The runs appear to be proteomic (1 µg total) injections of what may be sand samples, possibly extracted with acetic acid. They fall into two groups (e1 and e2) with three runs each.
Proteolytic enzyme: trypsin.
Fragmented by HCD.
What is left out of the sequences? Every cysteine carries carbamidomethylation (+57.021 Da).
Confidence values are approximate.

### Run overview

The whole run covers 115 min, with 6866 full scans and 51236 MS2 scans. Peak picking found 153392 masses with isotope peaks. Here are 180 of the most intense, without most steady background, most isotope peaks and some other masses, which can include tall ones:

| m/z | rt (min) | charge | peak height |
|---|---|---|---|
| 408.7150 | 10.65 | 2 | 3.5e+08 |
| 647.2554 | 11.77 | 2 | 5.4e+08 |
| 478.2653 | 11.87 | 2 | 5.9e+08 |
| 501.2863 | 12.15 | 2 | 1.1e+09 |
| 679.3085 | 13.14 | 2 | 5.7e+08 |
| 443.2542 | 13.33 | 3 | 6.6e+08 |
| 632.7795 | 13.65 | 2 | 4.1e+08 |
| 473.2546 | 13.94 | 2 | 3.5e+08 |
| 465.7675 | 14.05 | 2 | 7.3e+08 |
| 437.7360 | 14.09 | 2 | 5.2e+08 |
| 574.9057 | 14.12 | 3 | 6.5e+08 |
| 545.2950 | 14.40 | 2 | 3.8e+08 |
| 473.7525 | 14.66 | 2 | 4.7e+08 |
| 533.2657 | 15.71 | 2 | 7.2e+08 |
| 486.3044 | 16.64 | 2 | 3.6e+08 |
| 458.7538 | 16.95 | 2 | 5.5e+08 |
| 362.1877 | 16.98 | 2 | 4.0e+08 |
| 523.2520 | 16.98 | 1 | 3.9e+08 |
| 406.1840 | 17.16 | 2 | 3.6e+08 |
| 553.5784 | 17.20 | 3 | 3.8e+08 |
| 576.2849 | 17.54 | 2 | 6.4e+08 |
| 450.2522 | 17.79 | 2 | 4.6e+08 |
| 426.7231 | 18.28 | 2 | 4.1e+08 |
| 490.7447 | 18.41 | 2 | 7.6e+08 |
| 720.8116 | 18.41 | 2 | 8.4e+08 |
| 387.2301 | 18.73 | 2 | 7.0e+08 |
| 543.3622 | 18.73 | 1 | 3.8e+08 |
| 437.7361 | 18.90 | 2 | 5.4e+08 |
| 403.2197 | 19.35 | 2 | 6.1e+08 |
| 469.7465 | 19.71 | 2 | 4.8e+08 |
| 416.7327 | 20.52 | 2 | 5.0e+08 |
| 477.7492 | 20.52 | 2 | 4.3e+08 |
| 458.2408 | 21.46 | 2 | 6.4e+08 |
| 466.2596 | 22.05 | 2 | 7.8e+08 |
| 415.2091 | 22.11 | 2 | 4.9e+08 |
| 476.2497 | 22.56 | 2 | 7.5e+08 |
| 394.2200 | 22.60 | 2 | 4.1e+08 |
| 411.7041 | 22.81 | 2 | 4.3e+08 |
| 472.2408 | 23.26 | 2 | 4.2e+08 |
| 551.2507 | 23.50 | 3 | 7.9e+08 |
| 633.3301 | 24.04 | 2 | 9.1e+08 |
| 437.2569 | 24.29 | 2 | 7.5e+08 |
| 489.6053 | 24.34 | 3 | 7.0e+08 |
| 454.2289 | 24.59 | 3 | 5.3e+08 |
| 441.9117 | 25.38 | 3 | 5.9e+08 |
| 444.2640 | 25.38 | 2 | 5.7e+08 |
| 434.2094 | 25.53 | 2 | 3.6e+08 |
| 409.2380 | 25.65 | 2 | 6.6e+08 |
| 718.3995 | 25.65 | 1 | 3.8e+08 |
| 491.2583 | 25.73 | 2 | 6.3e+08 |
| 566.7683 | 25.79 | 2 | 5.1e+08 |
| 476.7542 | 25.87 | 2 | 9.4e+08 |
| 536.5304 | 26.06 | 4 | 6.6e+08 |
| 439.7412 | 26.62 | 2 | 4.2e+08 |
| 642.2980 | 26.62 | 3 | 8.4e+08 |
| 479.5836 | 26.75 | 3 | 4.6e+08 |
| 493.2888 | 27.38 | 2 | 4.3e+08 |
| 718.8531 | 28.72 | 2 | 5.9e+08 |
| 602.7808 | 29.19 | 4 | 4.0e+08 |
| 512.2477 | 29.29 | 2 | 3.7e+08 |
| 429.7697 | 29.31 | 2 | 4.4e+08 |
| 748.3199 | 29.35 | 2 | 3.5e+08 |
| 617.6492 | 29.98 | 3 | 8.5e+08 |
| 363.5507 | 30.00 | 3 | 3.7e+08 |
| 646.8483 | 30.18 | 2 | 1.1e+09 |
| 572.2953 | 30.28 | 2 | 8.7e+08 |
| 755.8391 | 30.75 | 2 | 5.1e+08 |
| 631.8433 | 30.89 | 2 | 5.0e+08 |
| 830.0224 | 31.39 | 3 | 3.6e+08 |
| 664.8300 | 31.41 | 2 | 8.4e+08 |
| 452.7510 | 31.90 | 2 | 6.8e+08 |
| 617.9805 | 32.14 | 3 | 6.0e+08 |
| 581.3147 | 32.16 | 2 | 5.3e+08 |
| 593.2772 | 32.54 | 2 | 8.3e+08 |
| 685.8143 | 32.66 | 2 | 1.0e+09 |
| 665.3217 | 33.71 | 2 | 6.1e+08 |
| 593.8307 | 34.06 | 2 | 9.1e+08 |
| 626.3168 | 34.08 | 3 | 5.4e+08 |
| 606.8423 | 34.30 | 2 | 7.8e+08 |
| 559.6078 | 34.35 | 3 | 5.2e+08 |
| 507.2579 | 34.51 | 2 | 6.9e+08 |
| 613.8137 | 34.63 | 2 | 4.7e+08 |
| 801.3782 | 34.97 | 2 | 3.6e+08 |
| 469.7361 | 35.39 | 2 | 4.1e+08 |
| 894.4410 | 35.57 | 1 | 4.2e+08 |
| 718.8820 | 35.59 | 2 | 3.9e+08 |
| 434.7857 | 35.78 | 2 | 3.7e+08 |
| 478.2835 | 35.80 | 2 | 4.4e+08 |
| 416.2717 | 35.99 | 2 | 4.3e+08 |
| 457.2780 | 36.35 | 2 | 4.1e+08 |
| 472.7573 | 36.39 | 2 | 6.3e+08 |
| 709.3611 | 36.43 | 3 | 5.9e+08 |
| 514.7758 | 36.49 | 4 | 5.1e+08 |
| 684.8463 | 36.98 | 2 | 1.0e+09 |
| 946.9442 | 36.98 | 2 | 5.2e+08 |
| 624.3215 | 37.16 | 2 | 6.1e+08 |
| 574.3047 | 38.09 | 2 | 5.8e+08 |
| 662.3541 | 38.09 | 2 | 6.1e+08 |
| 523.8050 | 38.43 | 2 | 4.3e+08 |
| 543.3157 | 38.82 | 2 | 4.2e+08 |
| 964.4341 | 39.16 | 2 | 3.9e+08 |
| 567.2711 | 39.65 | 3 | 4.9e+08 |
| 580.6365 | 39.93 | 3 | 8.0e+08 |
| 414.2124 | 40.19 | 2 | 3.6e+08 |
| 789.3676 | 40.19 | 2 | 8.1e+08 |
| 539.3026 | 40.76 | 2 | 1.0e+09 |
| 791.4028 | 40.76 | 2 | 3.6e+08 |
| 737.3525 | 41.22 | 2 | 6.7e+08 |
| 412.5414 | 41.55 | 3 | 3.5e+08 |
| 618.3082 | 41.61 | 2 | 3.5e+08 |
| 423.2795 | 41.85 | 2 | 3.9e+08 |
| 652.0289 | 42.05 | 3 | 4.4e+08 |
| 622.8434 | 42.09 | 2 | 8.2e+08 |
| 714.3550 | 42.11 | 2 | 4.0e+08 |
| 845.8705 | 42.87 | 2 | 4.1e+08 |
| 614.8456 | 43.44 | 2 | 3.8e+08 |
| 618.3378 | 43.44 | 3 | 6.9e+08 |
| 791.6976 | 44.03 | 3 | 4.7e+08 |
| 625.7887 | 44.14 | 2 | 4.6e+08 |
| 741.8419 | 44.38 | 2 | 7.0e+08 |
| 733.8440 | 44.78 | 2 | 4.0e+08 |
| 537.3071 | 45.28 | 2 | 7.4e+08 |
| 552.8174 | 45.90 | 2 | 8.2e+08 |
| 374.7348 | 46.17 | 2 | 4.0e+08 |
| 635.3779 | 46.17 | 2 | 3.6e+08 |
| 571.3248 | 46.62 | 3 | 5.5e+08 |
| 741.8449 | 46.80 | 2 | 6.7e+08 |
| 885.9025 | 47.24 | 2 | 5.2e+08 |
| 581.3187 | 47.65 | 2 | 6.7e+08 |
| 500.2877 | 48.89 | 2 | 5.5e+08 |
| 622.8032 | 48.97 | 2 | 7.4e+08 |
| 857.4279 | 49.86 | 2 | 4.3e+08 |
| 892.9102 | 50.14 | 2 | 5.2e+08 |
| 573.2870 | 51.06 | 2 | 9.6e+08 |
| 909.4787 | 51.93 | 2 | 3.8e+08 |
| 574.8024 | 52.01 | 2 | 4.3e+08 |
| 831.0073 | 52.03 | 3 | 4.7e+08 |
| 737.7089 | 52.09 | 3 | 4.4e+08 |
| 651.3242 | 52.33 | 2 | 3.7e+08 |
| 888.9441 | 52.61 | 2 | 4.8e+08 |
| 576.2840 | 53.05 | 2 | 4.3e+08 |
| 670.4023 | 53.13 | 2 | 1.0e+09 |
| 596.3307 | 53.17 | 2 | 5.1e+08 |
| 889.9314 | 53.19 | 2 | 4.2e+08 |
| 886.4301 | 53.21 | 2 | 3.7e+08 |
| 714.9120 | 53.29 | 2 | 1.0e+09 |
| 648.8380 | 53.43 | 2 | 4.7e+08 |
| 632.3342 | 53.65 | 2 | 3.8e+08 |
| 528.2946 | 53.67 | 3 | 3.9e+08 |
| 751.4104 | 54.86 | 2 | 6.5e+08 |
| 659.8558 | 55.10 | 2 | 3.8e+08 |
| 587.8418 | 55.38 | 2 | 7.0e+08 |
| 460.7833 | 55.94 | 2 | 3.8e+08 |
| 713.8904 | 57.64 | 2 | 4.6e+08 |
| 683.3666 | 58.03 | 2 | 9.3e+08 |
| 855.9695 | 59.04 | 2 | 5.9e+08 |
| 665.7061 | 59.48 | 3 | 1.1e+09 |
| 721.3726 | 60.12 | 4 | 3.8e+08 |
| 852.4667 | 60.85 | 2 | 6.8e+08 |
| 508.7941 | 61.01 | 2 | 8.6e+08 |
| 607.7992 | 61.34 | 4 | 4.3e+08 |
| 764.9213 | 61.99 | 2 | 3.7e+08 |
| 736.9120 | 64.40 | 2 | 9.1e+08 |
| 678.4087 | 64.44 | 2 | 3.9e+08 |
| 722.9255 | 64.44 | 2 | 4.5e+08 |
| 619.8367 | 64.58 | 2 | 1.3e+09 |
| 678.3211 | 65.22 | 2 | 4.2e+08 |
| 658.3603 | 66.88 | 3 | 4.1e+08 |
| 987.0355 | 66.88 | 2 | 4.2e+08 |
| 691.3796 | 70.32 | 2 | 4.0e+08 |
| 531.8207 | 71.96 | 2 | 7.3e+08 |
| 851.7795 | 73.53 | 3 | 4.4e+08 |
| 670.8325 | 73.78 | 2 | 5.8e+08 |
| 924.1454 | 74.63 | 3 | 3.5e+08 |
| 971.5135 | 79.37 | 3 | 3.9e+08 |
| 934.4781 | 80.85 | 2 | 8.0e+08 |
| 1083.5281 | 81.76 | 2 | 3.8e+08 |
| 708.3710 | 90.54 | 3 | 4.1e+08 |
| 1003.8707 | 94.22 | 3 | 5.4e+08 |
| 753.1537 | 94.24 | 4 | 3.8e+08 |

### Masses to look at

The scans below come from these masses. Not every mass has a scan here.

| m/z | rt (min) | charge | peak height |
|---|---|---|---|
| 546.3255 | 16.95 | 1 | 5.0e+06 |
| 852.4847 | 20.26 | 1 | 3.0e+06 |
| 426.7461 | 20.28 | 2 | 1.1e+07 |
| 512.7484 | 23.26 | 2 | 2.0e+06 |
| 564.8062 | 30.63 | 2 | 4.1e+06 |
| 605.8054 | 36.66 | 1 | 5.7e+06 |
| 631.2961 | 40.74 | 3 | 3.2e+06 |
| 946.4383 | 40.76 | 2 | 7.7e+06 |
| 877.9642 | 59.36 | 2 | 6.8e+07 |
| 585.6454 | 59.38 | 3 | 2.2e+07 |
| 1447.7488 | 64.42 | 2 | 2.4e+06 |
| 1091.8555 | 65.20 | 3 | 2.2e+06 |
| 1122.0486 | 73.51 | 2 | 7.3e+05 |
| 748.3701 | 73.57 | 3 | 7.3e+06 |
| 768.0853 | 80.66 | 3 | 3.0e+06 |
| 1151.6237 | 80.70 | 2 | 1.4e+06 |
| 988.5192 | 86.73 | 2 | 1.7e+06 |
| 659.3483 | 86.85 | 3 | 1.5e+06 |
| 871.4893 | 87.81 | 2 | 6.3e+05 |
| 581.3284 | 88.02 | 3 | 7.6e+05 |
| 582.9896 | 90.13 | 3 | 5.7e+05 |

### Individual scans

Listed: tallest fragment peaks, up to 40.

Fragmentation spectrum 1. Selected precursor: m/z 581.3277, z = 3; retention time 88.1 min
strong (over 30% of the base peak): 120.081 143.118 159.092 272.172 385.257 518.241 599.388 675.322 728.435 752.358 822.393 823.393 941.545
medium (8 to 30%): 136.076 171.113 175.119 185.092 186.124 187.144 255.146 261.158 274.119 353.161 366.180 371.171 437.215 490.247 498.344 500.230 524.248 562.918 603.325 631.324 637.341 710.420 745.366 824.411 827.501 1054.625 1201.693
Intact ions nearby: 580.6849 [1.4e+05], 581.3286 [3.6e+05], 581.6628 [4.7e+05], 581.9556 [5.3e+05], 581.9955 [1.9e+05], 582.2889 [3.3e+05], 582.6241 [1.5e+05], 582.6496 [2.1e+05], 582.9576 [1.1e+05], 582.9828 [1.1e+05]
Identified fragments: y1+ at 175.119; y2+ at 272.172; y3+ at 385.257; y4+ at 498.344; y5+ at 599.388; y6+ at 728.435; y7+ at 827.501; y8+ at 941.545; y9+ at 1054.625; y10+ at 1201.693; b2+ at 171.113; y2-NH3+ at 255.146; y6-H2O+ at 710.420; a2+ at 143.118; internal PS at 185.092; internal SW at 274.119; internal PSW-H2O at 353.161; internal PSW at 371.171; internal PSWF at 518.241; internal PSWFI at 631.324; internal PSWFIN at 745.366; immonium F at 120.081; immonium W at 159.092
Ranked matches: {"AVPSWFINVETLIPR": 0.99}
Apparently also in the isolation window: DLHASLDAVFGGNWNK/3 at m/z 581.96, with y2+ at 261.158; b3+ at 366.180; b4+ at 437.215; b5+ at 524.248; y6+ at 675.322; b7+ at 752.358; y7+ at 822.393; b8+ at 823.393

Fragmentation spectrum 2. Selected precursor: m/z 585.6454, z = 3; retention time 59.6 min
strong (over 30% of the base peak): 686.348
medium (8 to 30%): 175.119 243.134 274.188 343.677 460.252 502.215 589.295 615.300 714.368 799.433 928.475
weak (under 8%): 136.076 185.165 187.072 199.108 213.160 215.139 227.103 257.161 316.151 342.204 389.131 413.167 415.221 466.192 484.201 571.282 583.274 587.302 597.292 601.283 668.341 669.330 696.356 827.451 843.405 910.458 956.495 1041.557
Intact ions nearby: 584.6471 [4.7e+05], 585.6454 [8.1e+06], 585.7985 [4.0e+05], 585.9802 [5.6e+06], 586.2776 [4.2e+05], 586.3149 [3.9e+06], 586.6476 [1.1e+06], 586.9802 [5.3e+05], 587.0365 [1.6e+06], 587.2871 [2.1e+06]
Identified fragments: y1+ at 175.119; y2+ at 274.188; y4+ at 460.252; y5+ at 589.295; y6+ at 686.348; y6++ at 343.677; y7+ at 799.433; y8+ at 928.475; y9+ at 1041.557; b5+ at 502.215; b6+ at 615.300; b7+ at 714.368; b8+ at 827.451; b9+ at 956.495; y2-NH3+ at 257.161; y5-H2O+ at 571.282; y6-H2O+ at 668.341; y8-H2O+ at 910.458; b5-H2O+ at 484.201; b6-H2O+ at 597.292; b7-H2O+ at 696.356; a6+ at 587.302; internal IV-CO at 185.165; internal GE at 187.072; internal PE-CO at 199.108; internal IV at 213.160; internal IE-CO at 215.139; internal PE at 227.103; internal IE at 243.134; internal SDI at 316.151; internal VIE at 342.204; internal GESD at 389.131; internal PEGE at 413.167; internal SDIV at 415.221
Ranked matches: {"LGESDIVIELPEGEVR": 0.98}

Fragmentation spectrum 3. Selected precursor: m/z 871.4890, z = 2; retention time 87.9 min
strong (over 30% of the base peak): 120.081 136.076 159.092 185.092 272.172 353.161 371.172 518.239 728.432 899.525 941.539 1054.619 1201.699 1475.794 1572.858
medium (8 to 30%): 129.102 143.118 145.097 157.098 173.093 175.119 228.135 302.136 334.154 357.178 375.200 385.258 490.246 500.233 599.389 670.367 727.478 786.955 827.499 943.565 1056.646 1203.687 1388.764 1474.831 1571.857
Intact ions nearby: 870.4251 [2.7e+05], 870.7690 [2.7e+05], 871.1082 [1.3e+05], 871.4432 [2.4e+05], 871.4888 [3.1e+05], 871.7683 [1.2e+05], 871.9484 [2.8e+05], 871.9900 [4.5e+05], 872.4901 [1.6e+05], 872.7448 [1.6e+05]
The same neutral mass as scan 1, at another charge and at about the same time. Recurring here: scan 1's y2+, y3+, y5+, y6+, y7+, y8+, y9+ and y10+.
Identified fragments: y1+ at 175.119; y2+ at 272.172; y3+ at 385.258; y5+ at 599.389; y6+ at 728.432; y7+ at 827.499; y8+ at 941.539; y9+ at 1054.619; y10+ at 1201.699; y12+ at 1474.831; y13+ at 1571.857; a2+ at 143.118; internal PS-CO at 157.098; internal PS at 185.092; internal IN at 228.135; internal WF at 334.154; internal PSW-H2O at 353.161; internal PSW at 371.172; internal PSWF at 518.239; immonium F at 120.081; immonium W at 159.092
Ranked matches: {"AVPSWFINVETLIPR": 0.99}

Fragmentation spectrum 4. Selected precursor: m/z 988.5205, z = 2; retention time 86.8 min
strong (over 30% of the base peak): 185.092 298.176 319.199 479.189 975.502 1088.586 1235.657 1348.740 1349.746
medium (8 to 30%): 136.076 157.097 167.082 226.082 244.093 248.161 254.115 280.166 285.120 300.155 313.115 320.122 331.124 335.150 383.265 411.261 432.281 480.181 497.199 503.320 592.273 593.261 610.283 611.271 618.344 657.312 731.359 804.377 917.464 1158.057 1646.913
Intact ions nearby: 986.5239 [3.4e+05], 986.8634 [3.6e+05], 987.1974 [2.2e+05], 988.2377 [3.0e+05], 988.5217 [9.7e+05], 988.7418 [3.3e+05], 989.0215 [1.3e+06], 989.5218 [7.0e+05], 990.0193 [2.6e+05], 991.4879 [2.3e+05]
Identified fragments: y2+ at 248.161; y3+ at 319.199; y4+ at 432.281; y5+ at 503.320; y6+ at 618.344; y9+ at 975.502; y10+ at 1088.586; y11+ at 1235.657; y12+ at 1348.740; b2+ at 244.093; b3+ at 331.124; b2-H2O+ at 226.082; b3-H2O+ at 313.115; b5-H2O+ at 497.199; b6-H2O+ at 610.283; b6-NH3+ at 611.271; internal SP-CO at 157.097; internal SP-H2O at 167.082; internal SP at 185.092; internal PSI-H2O at 280.166; internal PSI at 298.176; internal IDA at 300.155; internal PSII at 411.261; y12+ M+1 at 1349.746
Ranked matches: {"ENSPSIIFIDEIDAIATK": 0.99}

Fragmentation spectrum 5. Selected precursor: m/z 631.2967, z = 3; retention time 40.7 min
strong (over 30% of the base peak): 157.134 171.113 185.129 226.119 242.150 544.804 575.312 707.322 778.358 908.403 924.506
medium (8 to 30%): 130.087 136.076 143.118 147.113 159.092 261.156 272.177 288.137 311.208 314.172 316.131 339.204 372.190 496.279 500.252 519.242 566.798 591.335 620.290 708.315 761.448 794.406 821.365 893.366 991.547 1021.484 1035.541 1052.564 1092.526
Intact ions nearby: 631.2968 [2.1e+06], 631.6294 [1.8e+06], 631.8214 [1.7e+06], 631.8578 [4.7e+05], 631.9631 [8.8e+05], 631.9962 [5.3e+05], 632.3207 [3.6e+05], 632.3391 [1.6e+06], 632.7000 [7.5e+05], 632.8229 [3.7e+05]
Identified fragments: y1+ at 147.113; y2+ at 261.156; y4+ at 519.242; y5+ at 620.290; y6+ at 707.322; y7+ at 778.358; b2+ at 185.129; b3+ at 314.172; b4+ at 500.252; y1-NH3+ at 130.087; y3-H2O+ at 372.190; a2+ at 157.134; immonium W at 159.092
Ranked matches: {"AIEWLGSNQDASTEENK": 0.99}
Apparently also in the isolation window: IPQYGITLTEK/2 at m/z 631.85, with b3+ at 339.204; y5+ at 591.335; y8+ at 924.506; y9+ at 1052.564

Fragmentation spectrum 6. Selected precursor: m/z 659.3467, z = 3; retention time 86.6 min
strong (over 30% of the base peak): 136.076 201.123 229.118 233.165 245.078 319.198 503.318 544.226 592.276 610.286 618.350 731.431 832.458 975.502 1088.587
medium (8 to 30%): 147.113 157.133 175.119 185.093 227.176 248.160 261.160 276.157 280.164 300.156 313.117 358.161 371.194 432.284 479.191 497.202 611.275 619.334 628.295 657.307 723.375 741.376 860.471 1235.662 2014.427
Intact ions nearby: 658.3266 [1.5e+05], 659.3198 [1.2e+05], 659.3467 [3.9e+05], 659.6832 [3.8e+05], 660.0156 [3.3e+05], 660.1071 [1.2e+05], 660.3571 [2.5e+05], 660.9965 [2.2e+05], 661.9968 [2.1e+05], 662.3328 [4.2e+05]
Same neutral mass as scan 4, at another charge and at about the same time. Shared peaks include that scan's y2+, y3+, y4+, y5+, y6+, y9+, y10+ and y11+.
Identified fragments: y1+ at 147.113; y2+ at 248.160; y3+ at 319.198; y4+ at 432.284; y5+ at 503.318; y6+ at 618.350; y7+ at 731.431; y8+ at 860.471; y9+ at 975.502; y10+ at 1088.587; y11+ at 1235.662; b6+ at 628.295; b7+ at 741.376; b3-H2O+ at 313.117; b5-H2O+ at 497.202; b6-H2O+ at 610.286; b6-NH3+ at 611.275; b7-H2O+ at 723.375; internal SP at 185.093; internal SI at 201.123; internal II at 227.176; internal ID at 229.118; internal IF-CO at 233.165; internal DE at 245.078; internal IF at 261.160; internal IDA at 300.156; internal IDE at 358.161; internal DAIA at 371.194
Ranked matches: {"ENSPSIIFIDEIDAIATK": 0.99}

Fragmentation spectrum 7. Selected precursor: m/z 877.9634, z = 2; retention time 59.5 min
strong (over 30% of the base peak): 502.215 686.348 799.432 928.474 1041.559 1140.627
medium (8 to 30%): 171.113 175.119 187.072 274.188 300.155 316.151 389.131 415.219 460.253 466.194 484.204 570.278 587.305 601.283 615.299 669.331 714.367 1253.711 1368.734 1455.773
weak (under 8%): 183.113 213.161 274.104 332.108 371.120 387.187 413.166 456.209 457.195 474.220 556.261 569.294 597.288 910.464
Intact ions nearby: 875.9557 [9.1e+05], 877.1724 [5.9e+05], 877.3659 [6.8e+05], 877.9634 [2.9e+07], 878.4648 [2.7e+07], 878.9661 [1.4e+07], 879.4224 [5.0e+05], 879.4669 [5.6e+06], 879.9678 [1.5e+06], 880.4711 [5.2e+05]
Same neutral mass as scan 2, in a different charge state and at about the same time. The peaks in common include that scan's b7+, y1+, y2+, y4+, y6+, y7+, y8+ and y9+.
Identified fragments: y1+ at 175.119; y2+ at 274.188; y4+ at 460.253; y6+ at 686.348; y7+ at 799.432; y8+ at 928.474; y9+ at 1041.559; y10+ at 1140.627; y11+ at 1253.711; y12+ at 1368.734; y13+ at 1455.773; b2+ at 171.113; b3+ at 300.155; b4+ at 387.187; b5+ at 502.215; b6+ at 615.299; b7+ at 714.367; y8-H2O+ at 910.464; b5-H2O+ at 484.204; b6-H2O+ at 597.288; a5+ at 474.220; a6+ at 587.305; internal GE at 187.072; internal IV at 213.161; internal GES at 274.104; internal SDI at 316.151; internal ESD at 332.108; internal GESD at 389.131; internal PEGE at 413.166; internal SDIV at 415.219
Ranked matches: {"LGESDIVIELPEGEVR": 0.99}

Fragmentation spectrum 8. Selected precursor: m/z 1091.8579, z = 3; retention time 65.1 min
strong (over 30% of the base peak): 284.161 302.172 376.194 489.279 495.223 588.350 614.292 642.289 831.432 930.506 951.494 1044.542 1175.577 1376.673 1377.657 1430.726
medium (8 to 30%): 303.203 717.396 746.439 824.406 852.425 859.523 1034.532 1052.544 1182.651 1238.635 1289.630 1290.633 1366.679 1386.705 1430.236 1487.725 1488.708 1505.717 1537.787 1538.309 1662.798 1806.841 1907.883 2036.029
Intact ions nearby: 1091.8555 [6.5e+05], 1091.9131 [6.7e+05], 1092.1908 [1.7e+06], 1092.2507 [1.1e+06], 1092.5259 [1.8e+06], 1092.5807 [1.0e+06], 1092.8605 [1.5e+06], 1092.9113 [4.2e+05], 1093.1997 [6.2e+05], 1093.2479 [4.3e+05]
Identified fragments: y3+ at 376.194; y4+ at 489.279; y5+ at 588.350; y6+ at 717.396; y7+ at 831.432; y8+ at 930.506; y9+ at 1044.542; y10+ at 1175.577; y11+ at 1289.630; y12+ at 1376.673; y15+ at 1662.798; y17+ at 1806.841; y18+ at 1907.883; b4+ at 495.223; b5+ at 642.289; b7+ at 852.425; b8+ at 951.494; b9+ at 1052.544; b10+ at 1238.635; b11+ at 1366.679; b9-H2O+ at 1034.532; a5+ at 614.292; y11+ M+1 at 1290.633
Ranked matches: {"LDEHFPLVTWQTGSGTQSNMNVNEVISNR": 0.99}

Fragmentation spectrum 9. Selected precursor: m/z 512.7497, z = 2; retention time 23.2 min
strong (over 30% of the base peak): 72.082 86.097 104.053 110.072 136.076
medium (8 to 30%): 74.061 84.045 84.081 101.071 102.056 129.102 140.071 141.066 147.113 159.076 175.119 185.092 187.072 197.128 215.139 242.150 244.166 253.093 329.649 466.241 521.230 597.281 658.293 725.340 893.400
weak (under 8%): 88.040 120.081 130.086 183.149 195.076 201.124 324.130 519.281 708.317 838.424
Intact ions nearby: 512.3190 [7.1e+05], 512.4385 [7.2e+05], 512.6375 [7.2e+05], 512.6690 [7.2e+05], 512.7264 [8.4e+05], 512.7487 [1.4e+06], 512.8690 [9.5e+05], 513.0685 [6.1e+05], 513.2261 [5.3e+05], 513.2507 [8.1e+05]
Identified fragments: y1+ at 175.119; y3+ at 466.241; y4+ at 597.281; y5+ at 725.340; y6+ at 838.424; b2+ at 187.072; y5-NH3+ at 708.317; a2+ at 159.076; immonium E-H2O at 84.045; immonium L/I at 86.097; immonium Q at 101.071; immonium E at 102.056; immonium M at 104.053; immonium Y at 136.076
Ranked matches: {"GELQMYQR": 0.99}

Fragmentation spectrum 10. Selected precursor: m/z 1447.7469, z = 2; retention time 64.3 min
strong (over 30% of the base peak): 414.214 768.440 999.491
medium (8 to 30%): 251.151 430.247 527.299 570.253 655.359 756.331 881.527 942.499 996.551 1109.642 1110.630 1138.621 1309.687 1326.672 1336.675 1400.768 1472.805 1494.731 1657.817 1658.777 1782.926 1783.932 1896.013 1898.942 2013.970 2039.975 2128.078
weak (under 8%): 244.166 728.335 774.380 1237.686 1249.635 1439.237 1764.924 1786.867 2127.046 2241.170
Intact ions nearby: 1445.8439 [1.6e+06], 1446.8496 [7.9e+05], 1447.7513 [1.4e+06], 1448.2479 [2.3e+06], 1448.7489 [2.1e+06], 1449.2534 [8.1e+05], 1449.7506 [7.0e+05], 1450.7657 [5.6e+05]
Identified fragments: y2+ at 244.166; y3+ at 430.247; y6+ at 774.380; y8+ at 999.491; y10+ at 1249.635; y11+ at 1336.675; y13+ at 1494.731; y14+ at 1657.817; y16+ at 1898.942; y17+ at 2013.970; y18+ at 2127.046; y22++ at 1309.687; b3+ at 414.214; b4+ at 527.299; b5+ at 655.359; b6+ at 768.440; b7+ at 881.527; b8+ at 996.551; b9+ at 1109.642; b10+ at 1237.686; b11+ at 1400.768; b15+ at 1782.926; b16+ at 1896.013; b15-H2O+ at 1764.924; parent-NH3++ at 1439.237; internal IH at 251.151; internal PQSEQ at 570.253; internal PQSEQW at 756.331; b15+ M+1 at 1783.932
Ranked matches: {"YIHLQLIDIQYSASHIPQSEQWPK": 0.99}

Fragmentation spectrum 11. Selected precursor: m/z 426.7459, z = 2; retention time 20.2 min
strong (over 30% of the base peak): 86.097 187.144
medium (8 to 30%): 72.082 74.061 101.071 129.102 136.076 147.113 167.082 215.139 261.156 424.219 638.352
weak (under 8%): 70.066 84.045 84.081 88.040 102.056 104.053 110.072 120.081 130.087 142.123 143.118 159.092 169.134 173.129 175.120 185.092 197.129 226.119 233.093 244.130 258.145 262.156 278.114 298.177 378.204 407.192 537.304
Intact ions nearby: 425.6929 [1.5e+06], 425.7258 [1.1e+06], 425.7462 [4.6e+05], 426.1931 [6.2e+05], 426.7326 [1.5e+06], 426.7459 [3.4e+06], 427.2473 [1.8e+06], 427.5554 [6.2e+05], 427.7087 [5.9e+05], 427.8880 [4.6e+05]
Identified fragments: y1+ at 147.113; y2+ at 261.156; y3+ at 424.219; y4+ at 537.304; y5+ at 638.352; b2+ at 215.139; y1-H2O+ at 129.102; y1-NH3+ at 130.087; y2-NH3+ at 244.130; y3-NH3+ at 407.192; b2-H2O+ at 197.129; b3-H2O+ at 298.177; a1+ at 74.061; a2+ at 187.144; internal YN at 278.114; internal TIY at 378.204; immonium K-NH3 at 84.081; immonium L/I at 86.097; immonium Y at 136.076
Ranked matches: {"TITIYNK": 0.99}

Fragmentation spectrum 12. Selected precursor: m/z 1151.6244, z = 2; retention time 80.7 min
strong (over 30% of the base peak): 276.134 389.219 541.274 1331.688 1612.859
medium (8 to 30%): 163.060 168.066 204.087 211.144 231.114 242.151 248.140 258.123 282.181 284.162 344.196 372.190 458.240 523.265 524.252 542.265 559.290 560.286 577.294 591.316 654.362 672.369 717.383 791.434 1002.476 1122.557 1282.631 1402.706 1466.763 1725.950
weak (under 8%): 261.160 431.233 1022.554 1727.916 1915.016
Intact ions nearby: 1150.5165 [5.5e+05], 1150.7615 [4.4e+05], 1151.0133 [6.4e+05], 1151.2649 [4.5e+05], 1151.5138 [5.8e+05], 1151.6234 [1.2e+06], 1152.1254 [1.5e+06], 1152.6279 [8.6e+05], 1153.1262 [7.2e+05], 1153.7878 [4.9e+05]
Identified fragments: y5+ at 591.316; y7+ at 791.434; y12+ at 1331.688; y15+ at 1612.859; y16+ at 1725.950; b2+ at 276.134; b3+ at 389.219; b5+ at 577.294; b2-H2O+ at 258.123; b3-NH3+ at 372.190; b4-H2O+ at 458.240; b5-H2O+ at 559.290; b6-H2O+ at 672.369; a2+ at 248.140; internal LP at 211.144; internal FI at 261.160; internal PIA at 282.181
Ranked matches: {"QFISTLPIAPLSQDSIMELAK": 0.90}

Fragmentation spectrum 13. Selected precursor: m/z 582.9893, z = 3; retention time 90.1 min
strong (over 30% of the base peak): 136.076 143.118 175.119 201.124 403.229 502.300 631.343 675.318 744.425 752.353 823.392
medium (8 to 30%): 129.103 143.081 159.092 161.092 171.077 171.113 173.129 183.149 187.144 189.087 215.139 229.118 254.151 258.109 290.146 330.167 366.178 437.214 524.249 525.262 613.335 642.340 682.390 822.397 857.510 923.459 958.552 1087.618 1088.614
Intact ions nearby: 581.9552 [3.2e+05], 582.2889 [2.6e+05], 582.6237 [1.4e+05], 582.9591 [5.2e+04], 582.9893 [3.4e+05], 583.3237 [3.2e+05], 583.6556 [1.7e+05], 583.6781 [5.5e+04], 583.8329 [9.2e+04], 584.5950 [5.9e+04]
Identified fragments: y1+ at 175.119; y2+ at 290.146; y3+ at 403.229; y4+ at 502.300; y5+ at 631.343; y6+ at 744.425; y7+ at 857.510; y8+ at 958.552; b2+ at 189.087; y5-H2O+ at 613.335; b2-H2O+ at 171.077; b3-H2O+ at 258.109; b7-H2O+ at 642.340; a2+ at 161.092; internal SL-CO at 173.129; internal TL-CO at 187.144; internal SL at 201.124; internal TL at 215.139; internal TVE at 330.167
Ranked matches: {"STSLATVETLLEVLDR": 0.99}
Apparently also in the isolation window: DLHASLDAVFGGNWNK/3 at m/z 581.95, with b2+ at 229.118; b3+ at 366.178; b4+ at 437.214; b5+ at 524.249; y6+ at 675.318; b7+ at 752.353; b8+ at 823.392

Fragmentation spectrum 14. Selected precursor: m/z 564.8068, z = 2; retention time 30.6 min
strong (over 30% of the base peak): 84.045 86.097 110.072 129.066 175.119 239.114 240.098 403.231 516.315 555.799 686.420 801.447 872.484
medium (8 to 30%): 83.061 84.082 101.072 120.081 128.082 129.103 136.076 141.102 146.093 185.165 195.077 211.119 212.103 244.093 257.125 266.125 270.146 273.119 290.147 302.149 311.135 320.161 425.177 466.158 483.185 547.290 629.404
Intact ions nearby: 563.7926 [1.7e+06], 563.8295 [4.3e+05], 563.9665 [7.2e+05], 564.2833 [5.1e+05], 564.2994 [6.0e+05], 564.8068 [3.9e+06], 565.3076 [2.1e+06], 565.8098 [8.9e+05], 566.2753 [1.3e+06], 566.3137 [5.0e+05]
Identified fragments: y1+ at 175.119; y2+ at 290.147; y3+ at 403.231; y4+ at 516.315; y5+ at 629.404; y6+ at 686.420; y7+ at 801.447; y8+ at 872.484; b2+ at 257.125; y2-NH3+ at 273.119; b2-H2O+ at 239.114; b2-NH3+ at 240.098; b3-NH3+ at 311.135; b4-H2O+ at 425.177; b5-NH3+ at 483.185; a1+ at 101.072; parent-H2O++ at 555.799; internal ADG at 244.093; immonium Q-NH3 at 84.045; immonium L/I at 86.097
Ranked matches: {"QQADGLIIDR": 0.99}

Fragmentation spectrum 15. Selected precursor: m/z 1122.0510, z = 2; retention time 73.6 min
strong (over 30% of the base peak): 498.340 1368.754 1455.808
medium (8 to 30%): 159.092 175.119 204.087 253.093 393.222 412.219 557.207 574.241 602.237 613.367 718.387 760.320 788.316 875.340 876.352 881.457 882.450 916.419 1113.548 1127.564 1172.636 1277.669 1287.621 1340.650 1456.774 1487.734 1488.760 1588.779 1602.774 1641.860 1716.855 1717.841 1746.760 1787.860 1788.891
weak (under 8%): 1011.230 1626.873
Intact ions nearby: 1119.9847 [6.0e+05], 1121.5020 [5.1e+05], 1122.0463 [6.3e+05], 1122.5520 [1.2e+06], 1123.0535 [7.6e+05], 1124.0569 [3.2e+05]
Identified fragments: y1+ at 175.119; y4+ at 498.340; y5+ at 613.367; y10+ at 1172.636; y12+ at 1368.754; y14+ at 1641.860; b4+ at 602.237; b5+ at 788.316; b6+ at 875.340; y15-NH3++ at 881.457; a4+ at 574.241; a5+ at 760.320; parent-NH3++ at 1113.548; internal DH at 253.093; immonium W at 159.092
Ranked matches: {"WYDHWSPVPYAIDDPLLR": 0.90}

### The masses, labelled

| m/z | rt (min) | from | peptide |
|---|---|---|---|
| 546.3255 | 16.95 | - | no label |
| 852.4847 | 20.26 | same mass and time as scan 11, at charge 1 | TITIYNK |
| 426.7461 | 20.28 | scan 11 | TITIYNK |
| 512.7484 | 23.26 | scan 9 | GELQMYQR |
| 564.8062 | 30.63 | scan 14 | QQADGLIIDR |
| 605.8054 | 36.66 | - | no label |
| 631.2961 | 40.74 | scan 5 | AIEWLGSNQDASTEENK |
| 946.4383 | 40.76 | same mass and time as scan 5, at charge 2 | AIEWLGSNQDASTEENK |
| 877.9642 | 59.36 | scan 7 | LGESDIVIELPEGEVR |
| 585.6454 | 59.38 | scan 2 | LGESDIVIELPEGEVR |
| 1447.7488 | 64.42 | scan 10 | YIHLQLIDIQYSASHIPQSEQWPK |
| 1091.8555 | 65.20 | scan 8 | LDEHFPLVTWQTGSGTQSNMNVNEVISNR |
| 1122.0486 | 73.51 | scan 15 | WYDHWSPVPYAIDDPLLR |
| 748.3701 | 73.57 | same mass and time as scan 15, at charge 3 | WYDHWSPVPYAIDDPLLR |
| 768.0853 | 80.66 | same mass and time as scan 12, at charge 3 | QFISTLPIAPLSQDSIMELAK |
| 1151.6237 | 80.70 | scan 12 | QFISTLPIAPLSQDSIMELAK |
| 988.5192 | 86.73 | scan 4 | ENSPSIIFIDEIDAIATK |
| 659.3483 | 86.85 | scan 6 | ENSPSIIFIDEIDAIATK |
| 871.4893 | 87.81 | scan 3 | AVPSWFINVETLIPR |
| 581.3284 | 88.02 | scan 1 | AVPSWFINVETLIPR |
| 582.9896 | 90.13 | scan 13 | STSLATVETLLEVLDR |